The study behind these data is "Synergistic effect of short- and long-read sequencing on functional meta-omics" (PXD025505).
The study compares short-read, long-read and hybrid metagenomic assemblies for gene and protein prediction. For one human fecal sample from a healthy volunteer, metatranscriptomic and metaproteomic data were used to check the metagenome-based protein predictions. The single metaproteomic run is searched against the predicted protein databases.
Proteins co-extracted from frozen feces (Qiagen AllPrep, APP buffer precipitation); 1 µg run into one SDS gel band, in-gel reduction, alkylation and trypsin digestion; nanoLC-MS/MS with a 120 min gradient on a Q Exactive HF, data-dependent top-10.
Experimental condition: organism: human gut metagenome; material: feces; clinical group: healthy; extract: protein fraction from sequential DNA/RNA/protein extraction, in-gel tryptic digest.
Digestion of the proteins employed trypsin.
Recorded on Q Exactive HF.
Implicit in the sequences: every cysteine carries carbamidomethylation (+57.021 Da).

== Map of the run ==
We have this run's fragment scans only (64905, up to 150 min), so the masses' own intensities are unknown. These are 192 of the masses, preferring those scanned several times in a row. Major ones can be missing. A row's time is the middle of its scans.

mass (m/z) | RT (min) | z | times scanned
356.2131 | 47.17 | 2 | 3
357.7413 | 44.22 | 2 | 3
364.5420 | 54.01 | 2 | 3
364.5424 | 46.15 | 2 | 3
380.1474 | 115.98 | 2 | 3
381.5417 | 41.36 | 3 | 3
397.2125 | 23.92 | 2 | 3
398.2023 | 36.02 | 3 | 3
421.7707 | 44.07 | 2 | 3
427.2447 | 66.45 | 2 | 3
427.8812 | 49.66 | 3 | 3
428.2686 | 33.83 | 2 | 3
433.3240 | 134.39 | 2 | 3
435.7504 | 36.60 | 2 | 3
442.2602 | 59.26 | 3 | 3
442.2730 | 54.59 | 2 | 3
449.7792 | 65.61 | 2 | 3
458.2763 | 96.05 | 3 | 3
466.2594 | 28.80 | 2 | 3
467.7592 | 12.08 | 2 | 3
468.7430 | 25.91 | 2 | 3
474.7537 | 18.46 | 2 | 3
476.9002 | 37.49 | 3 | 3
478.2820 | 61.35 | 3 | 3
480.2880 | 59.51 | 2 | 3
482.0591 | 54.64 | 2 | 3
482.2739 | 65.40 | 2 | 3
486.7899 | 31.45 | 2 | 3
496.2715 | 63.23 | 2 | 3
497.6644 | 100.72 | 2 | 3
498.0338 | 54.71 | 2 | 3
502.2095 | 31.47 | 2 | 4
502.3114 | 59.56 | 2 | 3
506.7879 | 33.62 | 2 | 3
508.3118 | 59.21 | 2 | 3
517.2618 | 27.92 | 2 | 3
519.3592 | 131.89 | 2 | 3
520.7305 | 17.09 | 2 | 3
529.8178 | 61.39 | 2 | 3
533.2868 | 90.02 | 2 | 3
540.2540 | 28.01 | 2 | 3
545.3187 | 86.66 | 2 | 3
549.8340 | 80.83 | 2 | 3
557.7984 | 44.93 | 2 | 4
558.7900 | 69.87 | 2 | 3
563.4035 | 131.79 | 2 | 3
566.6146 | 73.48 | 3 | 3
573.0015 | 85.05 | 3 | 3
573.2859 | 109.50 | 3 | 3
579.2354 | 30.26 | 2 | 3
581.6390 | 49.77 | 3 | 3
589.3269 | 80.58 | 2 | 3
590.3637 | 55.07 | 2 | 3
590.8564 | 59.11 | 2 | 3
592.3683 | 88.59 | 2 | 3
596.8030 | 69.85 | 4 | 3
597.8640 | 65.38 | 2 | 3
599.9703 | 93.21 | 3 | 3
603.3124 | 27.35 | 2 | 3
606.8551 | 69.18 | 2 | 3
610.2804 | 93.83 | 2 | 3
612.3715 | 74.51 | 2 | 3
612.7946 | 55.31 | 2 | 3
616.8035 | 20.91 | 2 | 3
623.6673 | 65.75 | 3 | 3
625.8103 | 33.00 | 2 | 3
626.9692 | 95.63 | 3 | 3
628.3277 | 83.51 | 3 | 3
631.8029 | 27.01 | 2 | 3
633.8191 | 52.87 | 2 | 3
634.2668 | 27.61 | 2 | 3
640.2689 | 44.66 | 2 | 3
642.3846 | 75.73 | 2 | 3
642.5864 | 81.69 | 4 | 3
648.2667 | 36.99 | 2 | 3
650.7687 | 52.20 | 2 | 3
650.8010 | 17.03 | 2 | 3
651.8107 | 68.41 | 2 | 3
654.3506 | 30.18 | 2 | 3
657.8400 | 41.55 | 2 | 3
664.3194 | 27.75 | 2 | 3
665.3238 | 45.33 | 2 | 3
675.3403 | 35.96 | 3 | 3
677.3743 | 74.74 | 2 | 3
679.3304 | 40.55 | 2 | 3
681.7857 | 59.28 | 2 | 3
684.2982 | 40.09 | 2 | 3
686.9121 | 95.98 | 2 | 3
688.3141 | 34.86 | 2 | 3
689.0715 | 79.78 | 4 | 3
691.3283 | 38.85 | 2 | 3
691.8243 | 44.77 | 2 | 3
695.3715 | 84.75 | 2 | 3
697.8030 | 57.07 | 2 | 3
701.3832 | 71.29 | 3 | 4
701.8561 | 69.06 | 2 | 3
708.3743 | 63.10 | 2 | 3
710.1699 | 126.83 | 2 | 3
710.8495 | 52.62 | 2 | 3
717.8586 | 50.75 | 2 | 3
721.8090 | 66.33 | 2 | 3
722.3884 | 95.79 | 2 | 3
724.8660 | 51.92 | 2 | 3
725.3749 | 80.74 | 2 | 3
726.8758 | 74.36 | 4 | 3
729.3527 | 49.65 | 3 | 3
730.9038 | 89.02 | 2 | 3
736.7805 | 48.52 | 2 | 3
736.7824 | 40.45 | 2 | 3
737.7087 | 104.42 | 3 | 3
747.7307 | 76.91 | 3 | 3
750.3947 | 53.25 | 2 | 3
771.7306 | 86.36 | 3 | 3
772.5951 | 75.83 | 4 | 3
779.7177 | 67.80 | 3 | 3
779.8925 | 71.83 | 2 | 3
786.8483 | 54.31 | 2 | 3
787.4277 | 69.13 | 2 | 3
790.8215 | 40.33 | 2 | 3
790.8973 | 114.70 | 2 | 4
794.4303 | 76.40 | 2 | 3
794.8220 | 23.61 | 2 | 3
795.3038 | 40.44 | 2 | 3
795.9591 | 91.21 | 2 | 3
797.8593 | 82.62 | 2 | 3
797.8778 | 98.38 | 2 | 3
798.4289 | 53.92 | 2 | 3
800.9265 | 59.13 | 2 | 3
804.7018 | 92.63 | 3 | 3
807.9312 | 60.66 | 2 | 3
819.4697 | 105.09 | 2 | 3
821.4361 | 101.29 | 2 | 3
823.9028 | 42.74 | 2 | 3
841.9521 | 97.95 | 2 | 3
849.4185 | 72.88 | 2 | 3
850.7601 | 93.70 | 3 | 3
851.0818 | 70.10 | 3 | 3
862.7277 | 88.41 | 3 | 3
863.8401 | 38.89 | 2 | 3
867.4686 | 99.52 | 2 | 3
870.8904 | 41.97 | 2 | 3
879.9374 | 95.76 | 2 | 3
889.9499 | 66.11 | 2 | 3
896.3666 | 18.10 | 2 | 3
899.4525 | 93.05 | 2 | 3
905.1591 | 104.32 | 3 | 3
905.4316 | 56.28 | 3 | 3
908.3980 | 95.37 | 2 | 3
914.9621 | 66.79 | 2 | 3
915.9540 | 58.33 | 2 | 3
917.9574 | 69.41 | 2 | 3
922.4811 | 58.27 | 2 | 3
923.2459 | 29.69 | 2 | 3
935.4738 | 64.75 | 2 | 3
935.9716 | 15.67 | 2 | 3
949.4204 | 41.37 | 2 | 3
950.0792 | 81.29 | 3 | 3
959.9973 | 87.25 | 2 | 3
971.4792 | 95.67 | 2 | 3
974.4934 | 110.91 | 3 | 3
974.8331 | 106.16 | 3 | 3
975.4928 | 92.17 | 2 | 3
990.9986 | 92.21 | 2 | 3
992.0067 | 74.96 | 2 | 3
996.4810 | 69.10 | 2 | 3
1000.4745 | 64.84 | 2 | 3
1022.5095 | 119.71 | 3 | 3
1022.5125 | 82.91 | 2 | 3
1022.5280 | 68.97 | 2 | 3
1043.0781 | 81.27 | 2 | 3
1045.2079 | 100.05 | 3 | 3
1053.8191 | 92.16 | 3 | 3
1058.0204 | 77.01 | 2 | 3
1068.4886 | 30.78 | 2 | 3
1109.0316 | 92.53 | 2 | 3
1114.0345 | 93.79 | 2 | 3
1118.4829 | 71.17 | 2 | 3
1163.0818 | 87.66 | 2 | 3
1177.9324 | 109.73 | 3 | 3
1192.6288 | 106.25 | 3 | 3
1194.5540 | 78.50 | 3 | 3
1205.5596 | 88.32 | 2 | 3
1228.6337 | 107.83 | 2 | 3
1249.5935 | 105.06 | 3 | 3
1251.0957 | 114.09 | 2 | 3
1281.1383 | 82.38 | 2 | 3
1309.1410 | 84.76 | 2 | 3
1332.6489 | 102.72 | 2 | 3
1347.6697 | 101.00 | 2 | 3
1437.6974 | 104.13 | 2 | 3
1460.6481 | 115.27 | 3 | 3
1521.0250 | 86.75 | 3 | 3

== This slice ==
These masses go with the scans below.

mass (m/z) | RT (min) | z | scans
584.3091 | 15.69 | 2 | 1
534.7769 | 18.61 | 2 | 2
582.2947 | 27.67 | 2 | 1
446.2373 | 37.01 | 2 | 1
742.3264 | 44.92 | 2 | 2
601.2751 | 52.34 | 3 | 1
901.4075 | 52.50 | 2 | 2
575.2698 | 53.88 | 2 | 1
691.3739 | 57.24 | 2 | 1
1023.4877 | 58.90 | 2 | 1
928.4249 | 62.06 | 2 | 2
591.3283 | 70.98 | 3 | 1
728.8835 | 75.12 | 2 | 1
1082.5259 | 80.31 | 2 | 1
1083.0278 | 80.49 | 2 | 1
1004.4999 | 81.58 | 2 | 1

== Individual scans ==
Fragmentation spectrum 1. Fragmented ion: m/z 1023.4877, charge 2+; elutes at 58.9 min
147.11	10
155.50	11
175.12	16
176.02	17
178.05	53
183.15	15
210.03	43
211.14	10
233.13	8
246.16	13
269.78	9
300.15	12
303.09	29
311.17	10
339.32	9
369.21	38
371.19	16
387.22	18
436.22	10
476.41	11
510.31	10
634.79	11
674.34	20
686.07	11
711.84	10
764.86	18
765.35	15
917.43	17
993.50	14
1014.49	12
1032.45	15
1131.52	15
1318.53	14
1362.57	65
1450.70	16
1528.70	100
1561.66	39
What each peak is:
y13: 1528.70
b4-H2O: 369.21
y6: 674.34
b4: 387.22
y13²⁺: 764.86
y8: 917.43
y1: 175.12
y10: 1131.52
y9: 1032.45
y2: 246.16
b9: 1014.49
internal GLE: 300.15
y11²⁺: 634.79
Sequences that fit:
* ATITMPYHVDQDGLEEAR (prob. 99%)

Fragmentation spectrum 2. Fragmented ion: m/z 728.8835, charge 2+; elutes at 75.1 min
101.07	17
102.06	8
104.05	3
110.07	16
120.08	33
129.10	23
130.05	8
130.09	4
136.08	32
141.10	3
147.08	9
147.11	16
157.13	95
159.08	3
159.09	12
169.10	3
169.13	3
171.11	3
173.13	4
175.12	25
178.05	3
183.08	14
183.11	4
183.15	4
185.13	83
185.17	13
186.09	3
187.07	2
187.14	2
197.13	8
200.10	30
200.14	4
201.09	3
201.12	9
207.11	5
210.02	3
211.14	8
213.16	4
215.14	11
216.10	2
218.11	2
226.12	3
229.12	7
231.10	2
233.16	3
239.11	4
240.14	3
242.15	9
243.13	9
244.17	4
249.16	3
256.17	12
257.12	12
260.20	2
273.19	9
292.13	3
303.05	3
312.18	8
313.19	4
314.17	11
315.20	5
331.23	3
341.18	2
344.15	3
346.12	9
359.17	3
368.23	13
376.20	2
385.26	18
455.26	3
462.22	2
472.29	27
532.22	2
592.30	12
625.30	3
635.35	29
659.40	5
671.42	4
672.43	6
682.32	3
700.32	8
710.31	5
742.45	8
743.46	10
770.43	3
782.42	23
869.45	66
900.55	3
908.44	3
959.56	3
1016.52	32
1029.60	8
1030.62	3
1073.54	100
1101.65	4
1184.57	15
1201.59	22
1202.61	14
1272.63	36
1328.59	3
What each peak is:
y9: 1073.54
a2: 157.13
b2: 185.13
y7: 869.45
y11: 1272.63
Imm-F: 120.08
Imm-Y: 136.08
y8: 1016.52
internal AQ: 200.10
y5: 635.35
y4: 472.29
y1: 175.12
y6: 782.42
y10: 1201.59
y3: 385.26
Imm-Q: 101.07
y10-NH3: 1184.57
y3-NH3: 368.23
b3: 256.17
internal AQG: 257.12
y10-H2O²⁺: 592.30
internal PI: 211.14
internal PI-CO: 183.15
internal IAQ: 313.19
internal GFS: 292.13
y4-NH3: 455.26
internal QG: 186.09
Sequences that fit:
* AIAQGFSFYSPIR (prob. 99%)

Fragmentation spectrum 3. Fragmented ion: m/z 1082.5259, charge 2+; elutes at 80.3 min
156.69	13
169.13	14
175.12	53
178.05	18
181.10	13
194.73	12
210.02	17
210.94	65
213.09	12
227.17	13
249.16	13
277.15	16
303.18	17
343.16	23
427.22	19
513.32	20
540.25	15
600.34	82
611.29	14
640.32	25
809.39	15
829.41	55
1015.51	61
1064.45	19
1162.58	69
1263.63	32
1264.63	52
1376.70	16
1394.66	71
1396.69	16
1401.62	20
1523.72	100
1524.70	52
What each peak is:
y14: 1523.72
y6: 600.34
y13: 1394.66
y11: 1162.58
y10: 1015.51
y8: 829.41
y1: 175.12
y12+i: 1264.63
y12: 1263.63
b6: 640.32
b3: 343.16
y5: 513.32
y3: 303.18
internal DP: 213.09
Sequences that fit:
* INDPTVEMTFSVNDSPLAGR selected as M+1 (prob. 99%)

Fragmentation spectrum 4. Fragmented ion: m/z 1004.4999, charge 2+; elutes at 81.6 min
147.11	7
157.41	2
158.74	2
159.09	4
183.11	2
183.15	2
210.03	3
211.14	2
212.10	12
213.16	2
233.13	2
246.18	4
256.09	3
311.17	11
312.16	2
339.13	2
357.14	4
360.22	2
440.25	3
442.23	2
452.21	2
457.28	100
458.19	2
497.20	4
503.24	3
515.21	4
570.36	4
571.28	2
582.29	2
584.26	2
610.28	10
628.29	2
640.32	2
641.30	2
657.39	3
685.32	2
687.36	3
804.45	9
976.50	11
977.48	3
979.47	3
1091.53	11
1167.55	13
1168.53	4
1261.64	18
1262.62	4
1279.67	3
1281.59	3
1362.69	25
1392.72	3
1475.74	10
What each peak is:
y4: 457.28
y13: 1362.69
y12: 1261.64
internal PN: 212.10
y10: 1091.53
y9: 976.50
internal PNV: 311.17
y14: 1475.74
y7: 804.45
y1: 147.11
y2: 246.18
y5: 570.36
b4-H2O: 357.14
b6-H2O: 515.21
y6: 657.39
y4-NH3: 440.25
b7-H2O: 628.29
y3: 360.22
internal IP: 211.14
internal IP-CO: 183.15
Sequences that fit:
* GTTN[+0.9840]GTITGLDGDFSIPNVK (prob. 90%)

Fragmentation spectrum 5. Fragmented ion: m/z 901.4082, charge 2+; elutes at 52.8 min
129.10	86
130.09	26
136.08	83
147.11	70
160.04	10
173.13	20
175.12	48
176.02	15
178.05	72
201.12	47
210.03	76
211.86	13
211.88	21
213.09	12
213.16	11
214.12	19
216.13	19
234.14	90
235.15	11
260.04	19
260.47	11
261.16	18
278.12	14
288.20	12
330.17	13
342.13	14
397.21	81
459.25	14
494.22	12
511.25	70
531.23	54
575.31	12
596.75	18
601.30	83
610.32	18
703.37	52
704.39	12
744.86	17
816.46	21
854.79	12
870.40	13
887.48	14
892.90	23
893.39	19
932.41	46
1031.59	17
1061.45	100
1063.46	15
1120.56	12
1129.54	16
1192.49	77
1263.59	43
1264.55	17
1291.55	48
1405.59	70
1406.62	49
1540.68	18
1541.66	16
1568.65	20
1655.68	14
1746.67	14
What each peak is:
b9: 1061.45
y2: 234.14
y1-H2O: 129.10
Imm-Y: 136.08
b5: 601.30
y3: 397.21
b10: 1192.49
y1: 147.11
b12: 1405.59
y4: 511.25
b9²⁺: 531.23
b11: 1291.55
b8: 932.41
y1-NH3: 130.09
prec-NH3²⁺: 892.90
b13: 1568.65
y2-H2O: 216.13
internal VN: 214.12
y5: 610.32
a13: 1540.68
b10²⁺: 596.75
b14: 1655.68
y7: 870.40
y4-NH3: 494.22
Sequences that fit:
* IRDTDMAEEMVNYSK (prob. 99%)

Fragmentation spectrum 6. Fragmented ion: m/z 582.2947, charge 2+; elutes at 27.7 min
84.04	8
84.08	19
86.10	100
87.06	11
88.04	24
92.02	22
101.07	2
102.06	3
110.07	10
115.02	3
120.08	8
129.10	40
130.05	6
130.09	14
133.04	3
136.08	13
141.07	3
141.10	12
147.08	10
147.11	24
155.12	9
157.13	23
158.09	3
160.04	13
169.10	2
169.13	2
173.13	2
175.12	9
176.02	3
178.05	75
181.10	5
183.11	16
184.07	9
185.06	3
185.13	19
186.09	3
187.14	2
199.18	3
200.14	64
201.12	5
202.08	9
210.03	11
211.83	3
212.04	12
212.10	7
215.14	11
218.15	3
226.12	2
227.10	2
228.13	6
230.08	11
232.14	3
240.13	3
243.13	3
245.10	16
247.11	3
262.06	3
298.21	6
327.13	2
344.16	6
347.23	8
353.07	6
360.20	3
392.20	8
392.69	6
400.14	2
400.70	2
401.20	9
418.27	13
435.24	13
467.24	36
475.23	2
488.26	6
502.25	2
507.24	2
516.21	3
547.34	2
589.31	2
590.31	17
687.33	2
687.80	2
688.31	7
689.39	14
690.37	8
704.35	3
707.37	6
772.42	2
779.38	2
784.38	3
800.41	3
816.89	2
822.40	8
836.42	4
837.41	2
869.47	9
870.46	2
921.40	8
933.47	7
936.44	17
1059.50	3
What each peak is:
Imm-L/I: 86.10
a2: 200.14
y1-H2O: 129.10
y1: 147.11
Imm-D: 88.04
Imm-K-NH3: 84.08
y8: 936.44
y1-NH3: 130.09
a1: 87.06
y3: 347.23
y7: 822.40
b2: 228.13
y6: 707.37
Imm-C(cam): 133.04
y5: 547.34
Sequences that fit:
* NLNDCTVTVK (prob. 90%)

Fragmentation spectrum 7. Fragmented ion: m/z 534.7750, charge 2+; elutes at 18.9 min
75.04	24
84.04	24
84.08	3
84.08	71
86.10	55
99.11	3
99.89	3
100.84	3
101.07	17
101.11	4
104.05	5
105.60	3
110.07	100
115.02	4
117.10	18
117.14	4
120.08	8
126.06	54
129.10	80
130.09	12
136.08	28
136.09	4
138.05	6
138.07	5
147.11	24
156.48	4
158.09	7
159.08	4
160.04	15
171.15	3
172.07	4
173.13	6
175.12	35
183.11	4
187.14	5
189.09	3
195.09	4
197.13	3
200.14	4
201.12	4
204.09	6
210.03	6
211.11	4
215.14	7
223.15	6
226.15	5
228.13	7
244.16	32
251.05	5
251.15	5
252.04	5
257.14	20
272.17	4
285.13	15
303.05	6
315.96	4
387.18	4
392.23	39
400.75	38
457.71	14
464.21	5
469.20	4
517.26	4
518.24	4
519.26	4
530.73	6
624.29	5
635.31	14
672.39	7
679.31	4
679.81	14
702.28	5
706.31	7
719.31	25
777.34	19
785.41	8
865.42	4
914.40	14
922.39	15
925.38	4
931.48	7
What each peak is: no ion series assigned
Sequences that fit: no confident match

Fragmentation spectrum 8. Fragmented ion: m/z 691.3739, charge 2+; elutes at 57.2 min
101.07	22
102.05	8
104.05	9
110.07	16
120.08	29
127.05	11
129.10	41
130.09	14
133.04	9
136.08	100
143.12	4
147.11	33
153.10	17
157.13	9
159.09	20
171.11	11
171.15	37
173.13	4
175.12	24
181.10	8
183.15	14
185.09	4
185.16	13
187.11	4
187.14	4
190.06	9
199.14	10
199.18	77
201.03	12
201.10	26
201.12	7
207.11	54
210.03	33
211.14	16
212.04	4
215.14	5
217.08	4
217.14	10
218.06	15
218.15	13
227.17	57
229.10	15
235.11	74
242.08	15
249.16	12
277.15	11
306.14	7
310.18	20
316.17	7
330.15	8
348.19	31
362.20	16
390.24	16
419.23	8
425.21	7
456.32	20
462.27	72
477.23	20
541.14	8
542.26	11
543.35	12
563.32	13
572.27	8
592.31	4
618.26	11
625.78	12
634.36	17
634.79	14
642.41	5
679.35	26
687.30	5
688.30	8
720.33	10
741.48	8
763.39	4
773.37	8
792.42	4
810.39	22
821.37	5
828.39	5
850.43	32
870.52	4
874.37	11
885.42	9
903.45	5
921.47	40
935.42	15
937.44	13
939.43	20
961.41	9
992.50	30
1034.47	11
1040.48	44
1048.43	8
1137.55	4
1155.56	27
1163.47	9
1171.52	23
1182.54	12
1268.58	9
What each peak is:
Imm-Y: 136.08
a2: 199.18
y4: 462.27
b2: 227.17
y1-H2O: 129.10
y9: 921.47
y1: 147.11
y8: 850.43
y3-NH3: 348.19
y10: 992.50
Imm-F: 120.08
y11: 1155.56
y6: 634.36
b3: 390.24
y1-NH3: 130.09
y5: 563.32
y2: 218.15
Imm-E: 102.05
internal LYAA: 419.23
y2-NH3: 201.12
internal YAA: 306.14
internal PFA: 316.17
y9-H2O: 903.45
y7: 763.39
y11-H2O: 1137.55
Sequences that fit:
* ILYAASEATPFAK (prob. 99%)

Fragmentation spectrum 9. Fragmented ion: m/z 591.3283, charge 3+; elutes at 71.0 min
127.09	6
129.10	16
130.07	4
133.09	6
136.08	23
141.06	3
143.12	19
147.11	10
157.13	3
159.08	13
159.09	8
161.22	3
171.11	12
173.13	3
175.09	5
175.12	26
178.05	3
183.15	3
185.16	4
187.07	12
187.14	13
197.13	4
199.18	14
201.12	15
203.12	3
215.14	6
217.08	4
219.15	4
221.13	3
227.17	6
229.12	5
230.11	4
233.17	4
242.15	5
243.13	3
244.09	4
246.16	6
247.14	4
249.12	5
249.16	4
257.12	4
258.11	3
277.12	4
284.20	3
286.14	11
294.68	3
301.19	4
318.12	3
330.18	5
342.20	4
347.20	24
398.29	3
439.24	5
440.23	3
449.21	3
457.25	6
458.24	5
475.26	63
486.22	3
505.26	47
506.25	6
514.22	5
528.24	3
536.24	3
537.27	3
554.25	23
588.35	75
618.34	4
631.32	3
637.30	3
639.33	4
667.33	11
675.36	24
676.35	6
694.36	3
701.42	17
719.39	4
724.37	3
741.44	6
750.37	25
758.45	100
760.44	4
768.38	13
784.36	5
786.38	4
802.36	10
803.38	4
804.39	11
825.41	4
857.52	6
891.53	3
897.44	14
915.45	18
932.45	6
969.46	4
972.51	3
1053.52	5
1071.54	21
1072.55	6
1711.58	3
What each peak is:
y7: 758.45
y5: 588.35
y4: 475.26
y1: 175.12
b7-H2O: 750.37
y3: 347.20
b5: 554.25
b10: 1071.54
internal GI-CO: 143.12
b8: 915.45
y6: 701.42
internal DI-CO: 201.12
internal II-CO: 199.18
b8-H2O: 897.44
a2: 187.14
b7: 768.38
internal GI: 171.11
b6: 667.33
b2: 215.14
y8: 857.52
y2: 246.16
internal II: 227.17
y4-H2O: 457.25
internal IQ: 242.15
b8²⁺: 458.24
internal TF: 249.12
y3-NH3: 330.18
internal DI: 229.12
b10-H2O: 1053.52
b4: 439.24
b2-H2O: 197.13
internal FV-CO: 219.15
internal FV: 247.14
internal QT: 230.11
b5-H2O: 536.24
y5²⁺: 294.68
internal TF-CO: 221.13
internal GII: 284.20
Sequences that fit:
* LTSHDITFVGIIQTAR (prob. 99%)
Looks chimeric with: DAQQAVDLGAEGIGLCR, 3+, precursor 591.62. Ions: b2 187.07, y4 505.26, b5 514.22, y5 618.34, y6 675.36, y9 932.45, b10 969.46

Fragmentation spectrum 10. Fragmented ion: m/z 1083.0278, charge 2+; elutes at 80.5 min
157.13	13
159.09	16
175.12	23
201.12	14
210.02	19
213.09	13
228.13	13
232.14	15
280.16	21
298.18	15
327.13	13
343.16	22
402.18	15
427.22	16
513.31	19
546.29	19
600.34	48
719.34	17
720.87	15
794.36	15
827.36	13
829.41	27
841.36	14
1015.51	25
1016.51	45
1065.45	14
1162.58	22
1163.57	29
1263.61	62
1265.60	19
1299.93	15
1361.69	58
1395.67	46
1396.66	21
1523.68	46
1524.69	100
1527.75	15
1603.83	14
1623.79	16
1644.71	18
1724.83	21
What each peak is:
y12: 1263.61
y6: 600.34
y10+i: 1016.51
y8: 829.41
y10: 1015.51
y1: 175.12
y11: 1162.58
b3: 343.16
internal PTV-H2O: 280.16
y5: 513.31
y2: 232.14
internal PTV: 298.18
b2: 228.13
internal NDP: 327.13
Sequences that fit:
* INDPTVEMTFSVNDSPLAGR selected as M+2 (prob. 90%)
* INDPTVEMTFSVN[+0.9840]DSPLAGR selected as M+1 (prob. 10%)
The 1 Da shift has two readings: isotope or deamidation.

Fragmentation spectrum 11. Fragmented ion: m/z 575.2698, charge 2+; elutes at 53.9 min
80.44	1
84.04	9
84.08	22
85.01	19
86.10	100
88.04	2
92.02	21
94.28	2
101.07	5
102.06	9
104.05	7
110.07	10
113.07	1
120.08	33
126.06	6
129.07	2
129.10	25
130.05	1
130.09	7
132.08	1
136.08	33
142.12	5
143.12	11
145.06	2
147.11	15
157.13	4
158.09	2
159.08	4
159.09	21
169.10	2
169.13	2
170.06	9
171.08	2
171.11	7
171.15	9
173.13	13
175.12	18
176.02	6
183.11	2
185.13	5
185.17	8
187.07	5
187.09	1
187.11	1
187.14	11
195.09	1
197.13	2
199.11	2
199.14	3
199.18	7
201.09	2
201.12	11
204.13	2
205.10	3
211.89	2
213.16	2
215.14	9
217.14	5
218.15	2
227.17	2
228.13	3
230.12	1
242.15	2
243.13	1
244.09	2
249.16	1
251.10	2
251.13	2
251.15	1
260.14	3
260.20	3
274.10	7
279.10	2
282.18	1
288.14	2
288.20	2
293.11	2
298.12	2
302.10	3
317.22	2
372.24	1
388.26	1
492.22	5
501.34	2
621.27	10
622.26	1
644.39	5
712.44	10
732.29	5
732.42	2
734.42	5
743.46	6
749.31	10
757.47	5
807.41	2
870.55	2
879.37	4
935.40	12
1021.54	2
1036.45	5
What each peak is:
Imm-L/I: 86.10
Imm-W: 159.09
y1: 175.12
y7: 935.40
a2: 187.14
y5: 621.27
y6: 749.31
b2: 215.14
Imm-E: 102.06
Imm-E-H2O: 84.04
Imm-M: 104.05
y6-NH3: 732.29
y4: 492.22
y8: 1036.45
Imm-Q: 101.07
y1-NH3: 158.09
b2-H2O: 197.13
Imm-D: 88.04
Sequences that fit:
* ITWQEAMDR (prob. 99%)

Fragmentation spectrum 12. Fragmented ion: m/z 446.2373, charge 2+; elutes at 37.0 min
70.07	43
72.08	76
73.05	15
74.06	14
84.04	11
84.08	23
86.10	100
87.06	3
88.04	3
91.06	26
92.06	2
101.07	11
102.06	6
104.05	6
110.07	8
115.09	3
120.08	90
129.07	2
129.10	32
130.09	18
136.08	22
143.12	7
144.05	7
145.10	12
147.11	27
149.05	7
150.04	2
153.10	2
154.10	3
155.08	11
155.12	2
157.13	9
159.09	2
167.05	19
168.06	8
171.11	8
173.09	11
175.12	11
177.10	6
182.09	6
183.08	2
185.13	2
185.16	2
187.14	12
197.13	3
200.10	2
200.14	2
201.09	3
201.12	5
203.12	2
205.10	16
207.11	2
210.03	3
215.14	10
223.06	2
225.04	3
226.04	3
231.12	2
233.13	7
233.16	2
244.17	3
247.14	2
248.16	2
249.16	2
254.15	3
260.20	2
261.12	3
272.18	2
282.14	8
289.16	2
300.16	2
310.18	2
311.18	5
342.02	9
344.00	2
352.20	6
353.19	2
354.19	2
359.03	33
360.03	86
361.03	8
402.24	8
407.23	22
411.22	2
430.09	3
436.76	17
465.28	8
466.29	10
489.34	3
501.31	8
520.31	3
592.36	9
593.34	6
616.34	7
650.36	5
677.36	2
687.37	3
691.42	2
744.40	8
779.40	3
What each peak is:
Imm-L/I: 86.10
Imm-F: 120.08
Imm-V: 72.08
b2: 205.10
y1: 175.12
y3: 402.24
y7: 744.40
y4: 501.31
y5: 616.34
a2: 177.10
Imm-N: 87.06
Imm-D: 88.04
y6: 687.37
y2: 289.16
y5-NH3²⁺: 300.16
Sequences that fit:
* FGADVINR (prob. 99%)

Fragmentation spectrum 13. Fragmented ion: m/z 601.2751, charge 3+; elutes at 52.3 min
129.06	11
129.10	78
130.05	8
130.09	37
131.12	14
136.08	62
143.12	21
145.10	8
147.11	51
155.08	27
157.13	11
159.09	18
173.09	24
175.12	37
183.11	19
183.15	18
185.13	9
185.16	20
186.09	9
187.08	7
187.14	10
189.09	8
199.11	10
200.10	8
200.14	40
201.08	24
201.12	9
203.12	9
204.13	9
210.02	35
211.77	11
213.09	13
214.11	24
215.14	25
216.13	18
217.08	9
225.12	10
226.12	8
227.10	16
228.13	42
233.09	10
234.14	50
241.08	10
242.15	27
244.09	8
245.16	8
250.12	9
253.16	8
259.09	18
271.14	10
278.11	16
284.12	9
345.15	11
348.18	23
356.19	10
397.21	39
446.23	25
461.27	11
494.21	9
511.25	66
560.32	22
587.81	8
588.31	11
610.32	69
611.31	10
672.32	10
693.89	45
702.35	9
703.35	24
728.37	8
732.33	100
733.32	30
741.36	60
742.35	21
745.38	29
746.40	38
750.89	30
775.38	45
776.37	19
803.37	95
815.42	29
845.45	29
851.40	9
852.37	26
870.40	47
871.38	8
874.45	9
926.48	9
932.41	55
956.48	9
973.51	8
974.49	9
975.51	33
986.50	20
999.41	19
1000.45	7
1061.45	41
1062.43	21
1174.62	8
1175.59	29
Same neutral mass as scan 5, in a different charge state and at about the same time. The peaks in common include scan 5's b8, b9, y1, y2, y3, y4, y5 and y7.
What each peak is:
b6: 732.33
b7: 803.37
y1-H2O: 129.10
y5: 610.32
y4: 511.25
Imm-Y: 136.08
y6: 741.36
b8: 932.41
y1: 147.11
y2: 234.14
y7: 870.40
a7: 775.38
b9: 1061.45
y3: 397.21
y1-NH3: 130.09
y2-H2O: 216.13
y3²⁺: 199.11
b2-NH3: 253.16
Sequences that fit:
* IRDTDMAEEMVNYSK (prob. 99%)

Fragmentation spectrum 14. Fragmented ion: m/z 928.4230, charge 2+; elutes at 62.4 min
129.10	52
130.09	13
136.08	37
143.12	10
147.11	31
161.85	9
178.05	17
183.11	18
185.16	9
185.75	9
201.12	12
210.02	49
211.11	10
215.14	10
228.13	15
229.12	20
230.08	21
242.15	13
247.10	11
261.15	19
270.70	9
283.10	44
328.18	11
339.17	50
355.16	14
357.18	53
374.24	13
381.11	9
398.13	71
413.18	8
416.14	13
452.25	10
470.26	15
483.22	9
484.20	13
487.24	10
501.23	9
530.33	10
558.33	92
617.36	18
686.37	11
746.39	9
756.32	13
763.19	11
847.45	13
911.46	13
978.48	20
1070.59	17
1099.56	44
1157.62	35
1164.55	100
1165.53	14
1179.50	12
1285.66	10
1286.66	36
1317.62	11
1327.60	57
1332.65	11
What each peak is:
y11: 1164.55
b4-H2O: 398.13
y12: 1327.60
y1-H2O: 129.10
b3-H2O: 283.10
Imm-Y: 136.08
y1: 147.11
y2: 261.15
y6: 617.36
y3: 374.24
b4: 416.14
y8: 847.45
y1-NH3: 130.09
y5: 530.33
Sequences that fit:
* EGNDLYGEMTESGVINK (prob. 99%)

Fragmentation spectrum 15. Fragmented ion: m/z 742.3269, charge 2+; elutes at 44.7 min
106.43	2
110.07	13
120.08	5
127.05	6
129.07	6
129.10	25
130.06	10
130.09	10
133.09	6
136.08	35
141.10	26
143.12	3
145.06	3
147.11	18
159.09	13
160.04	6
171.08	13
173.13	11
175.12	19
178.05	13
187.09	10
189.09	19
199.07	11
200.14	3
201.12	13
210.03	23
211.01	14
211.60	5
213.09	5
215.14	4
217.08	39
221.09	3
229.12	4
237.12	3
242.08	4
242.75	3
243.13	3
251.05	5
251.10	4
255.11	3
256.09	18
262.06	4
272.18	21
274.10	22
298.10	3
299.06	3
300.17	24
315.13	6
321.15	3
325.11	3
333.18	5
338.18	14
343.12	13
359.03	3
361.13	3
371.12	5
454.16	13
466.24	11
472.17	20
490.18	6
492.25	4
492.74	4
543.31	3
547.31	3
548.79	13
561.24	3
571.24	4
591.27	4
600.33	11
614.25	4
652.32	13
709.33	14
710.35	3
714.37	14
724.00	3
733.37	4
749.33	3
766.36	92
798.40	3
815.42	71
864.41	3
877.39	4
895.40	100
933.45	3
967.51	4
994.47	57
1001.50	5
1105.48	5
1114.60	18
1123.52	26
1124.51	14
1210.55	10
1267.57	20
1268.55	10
What each peak is:
y7: 895.40
y8: 994.47
b2: 217.08
Imm-Y: 136.08
b3: 274.10
y11: 1267.57
b5-H2O: 472.17
a2: 189.09
y1: 175.12
b3-H2O: 256.09
b2-H2O: 199.07
y3: 466.24
y10: 1210.55
b5: 490.18
b6-H2O: 571.24
y7-H2O: 877.39
Sequences that fit:
* SEGESVSMNPYQR (prob. 35%)
* SEGSESVMNPYQR (prob. 5%)
* something unlisted (prob. 60%)

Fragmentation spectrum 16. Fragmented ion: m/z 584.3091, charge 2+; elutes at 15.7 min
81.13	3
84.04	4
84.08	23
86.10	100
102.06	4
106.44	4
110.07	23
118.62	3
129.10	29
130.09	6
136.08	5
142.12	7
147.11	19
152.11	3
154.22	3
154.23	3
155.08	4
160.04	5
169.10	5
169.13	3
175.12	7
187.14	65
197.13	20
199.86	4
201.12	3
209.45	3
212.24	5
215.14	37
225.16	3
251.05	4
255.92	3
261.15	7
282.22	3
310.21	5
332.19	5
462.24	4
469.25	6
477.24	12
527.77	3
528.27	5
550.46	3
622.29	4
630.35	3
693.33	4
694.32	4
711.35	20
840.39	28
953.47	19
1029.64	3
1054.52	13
What each peak is:
Imm-L/I: 86.10
a2: 187.14
b2: 215.14
y1-H2O: 129.10
y7: 840.39
Imm-K-NH3: 84.08
Imm-H: 110.07
y6: 711.35
b2-H2O: 197.13
y8: 953.47
y1: 147.11
y9: 1054.52
y8²⁺: 477.24
y2: 261.15
y4: 469.25
y1-NH3: 130.09
y3: 332.19
b3-H2O: 310.21
Imm-E-H2O: 84.04
Imm-E: 102.06
y9²⁺: 527.77
Sequences that fit:
* ITLENQHANK (prob. 99%)

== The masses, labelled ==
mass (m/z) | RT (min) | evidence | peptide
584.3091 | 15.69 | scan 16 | ITLENQHANK
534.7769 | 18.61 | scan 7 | unknown
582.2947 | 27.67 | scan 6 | NLNDCTVTVK
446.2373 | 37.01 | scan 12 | FGADVINR
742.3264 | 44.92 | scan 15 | SEGESVSMNPYQR (only a guess)
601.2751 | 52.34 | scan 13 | IRDTDMAEEMVNYSK
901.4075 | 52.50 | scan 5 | IRDTDMAEEMVNYSK
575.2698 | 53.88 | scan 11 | ITWQEAMDR
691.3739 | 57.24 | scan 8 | ILYAASEATPFAK
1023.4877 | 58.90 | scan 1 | ATITMPYHVDQDGLEEAR
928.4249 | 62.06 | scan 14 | EGNDLYGEMTESGVINK
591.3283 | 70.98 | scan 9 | LTSHDITFVGIIQTAR
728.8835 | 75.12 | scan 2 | AIAQGFSFYSPIR
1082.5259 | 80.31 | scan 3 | INDPTVEMTFSVNDSPLAGR selected as M+1
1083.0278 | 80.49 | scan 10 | INDPTVEMTFSVNDSPLAGR selected as M+2
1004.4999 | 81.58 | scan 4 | GTTN[+0.9840]GTITGLDGDFSIPNVK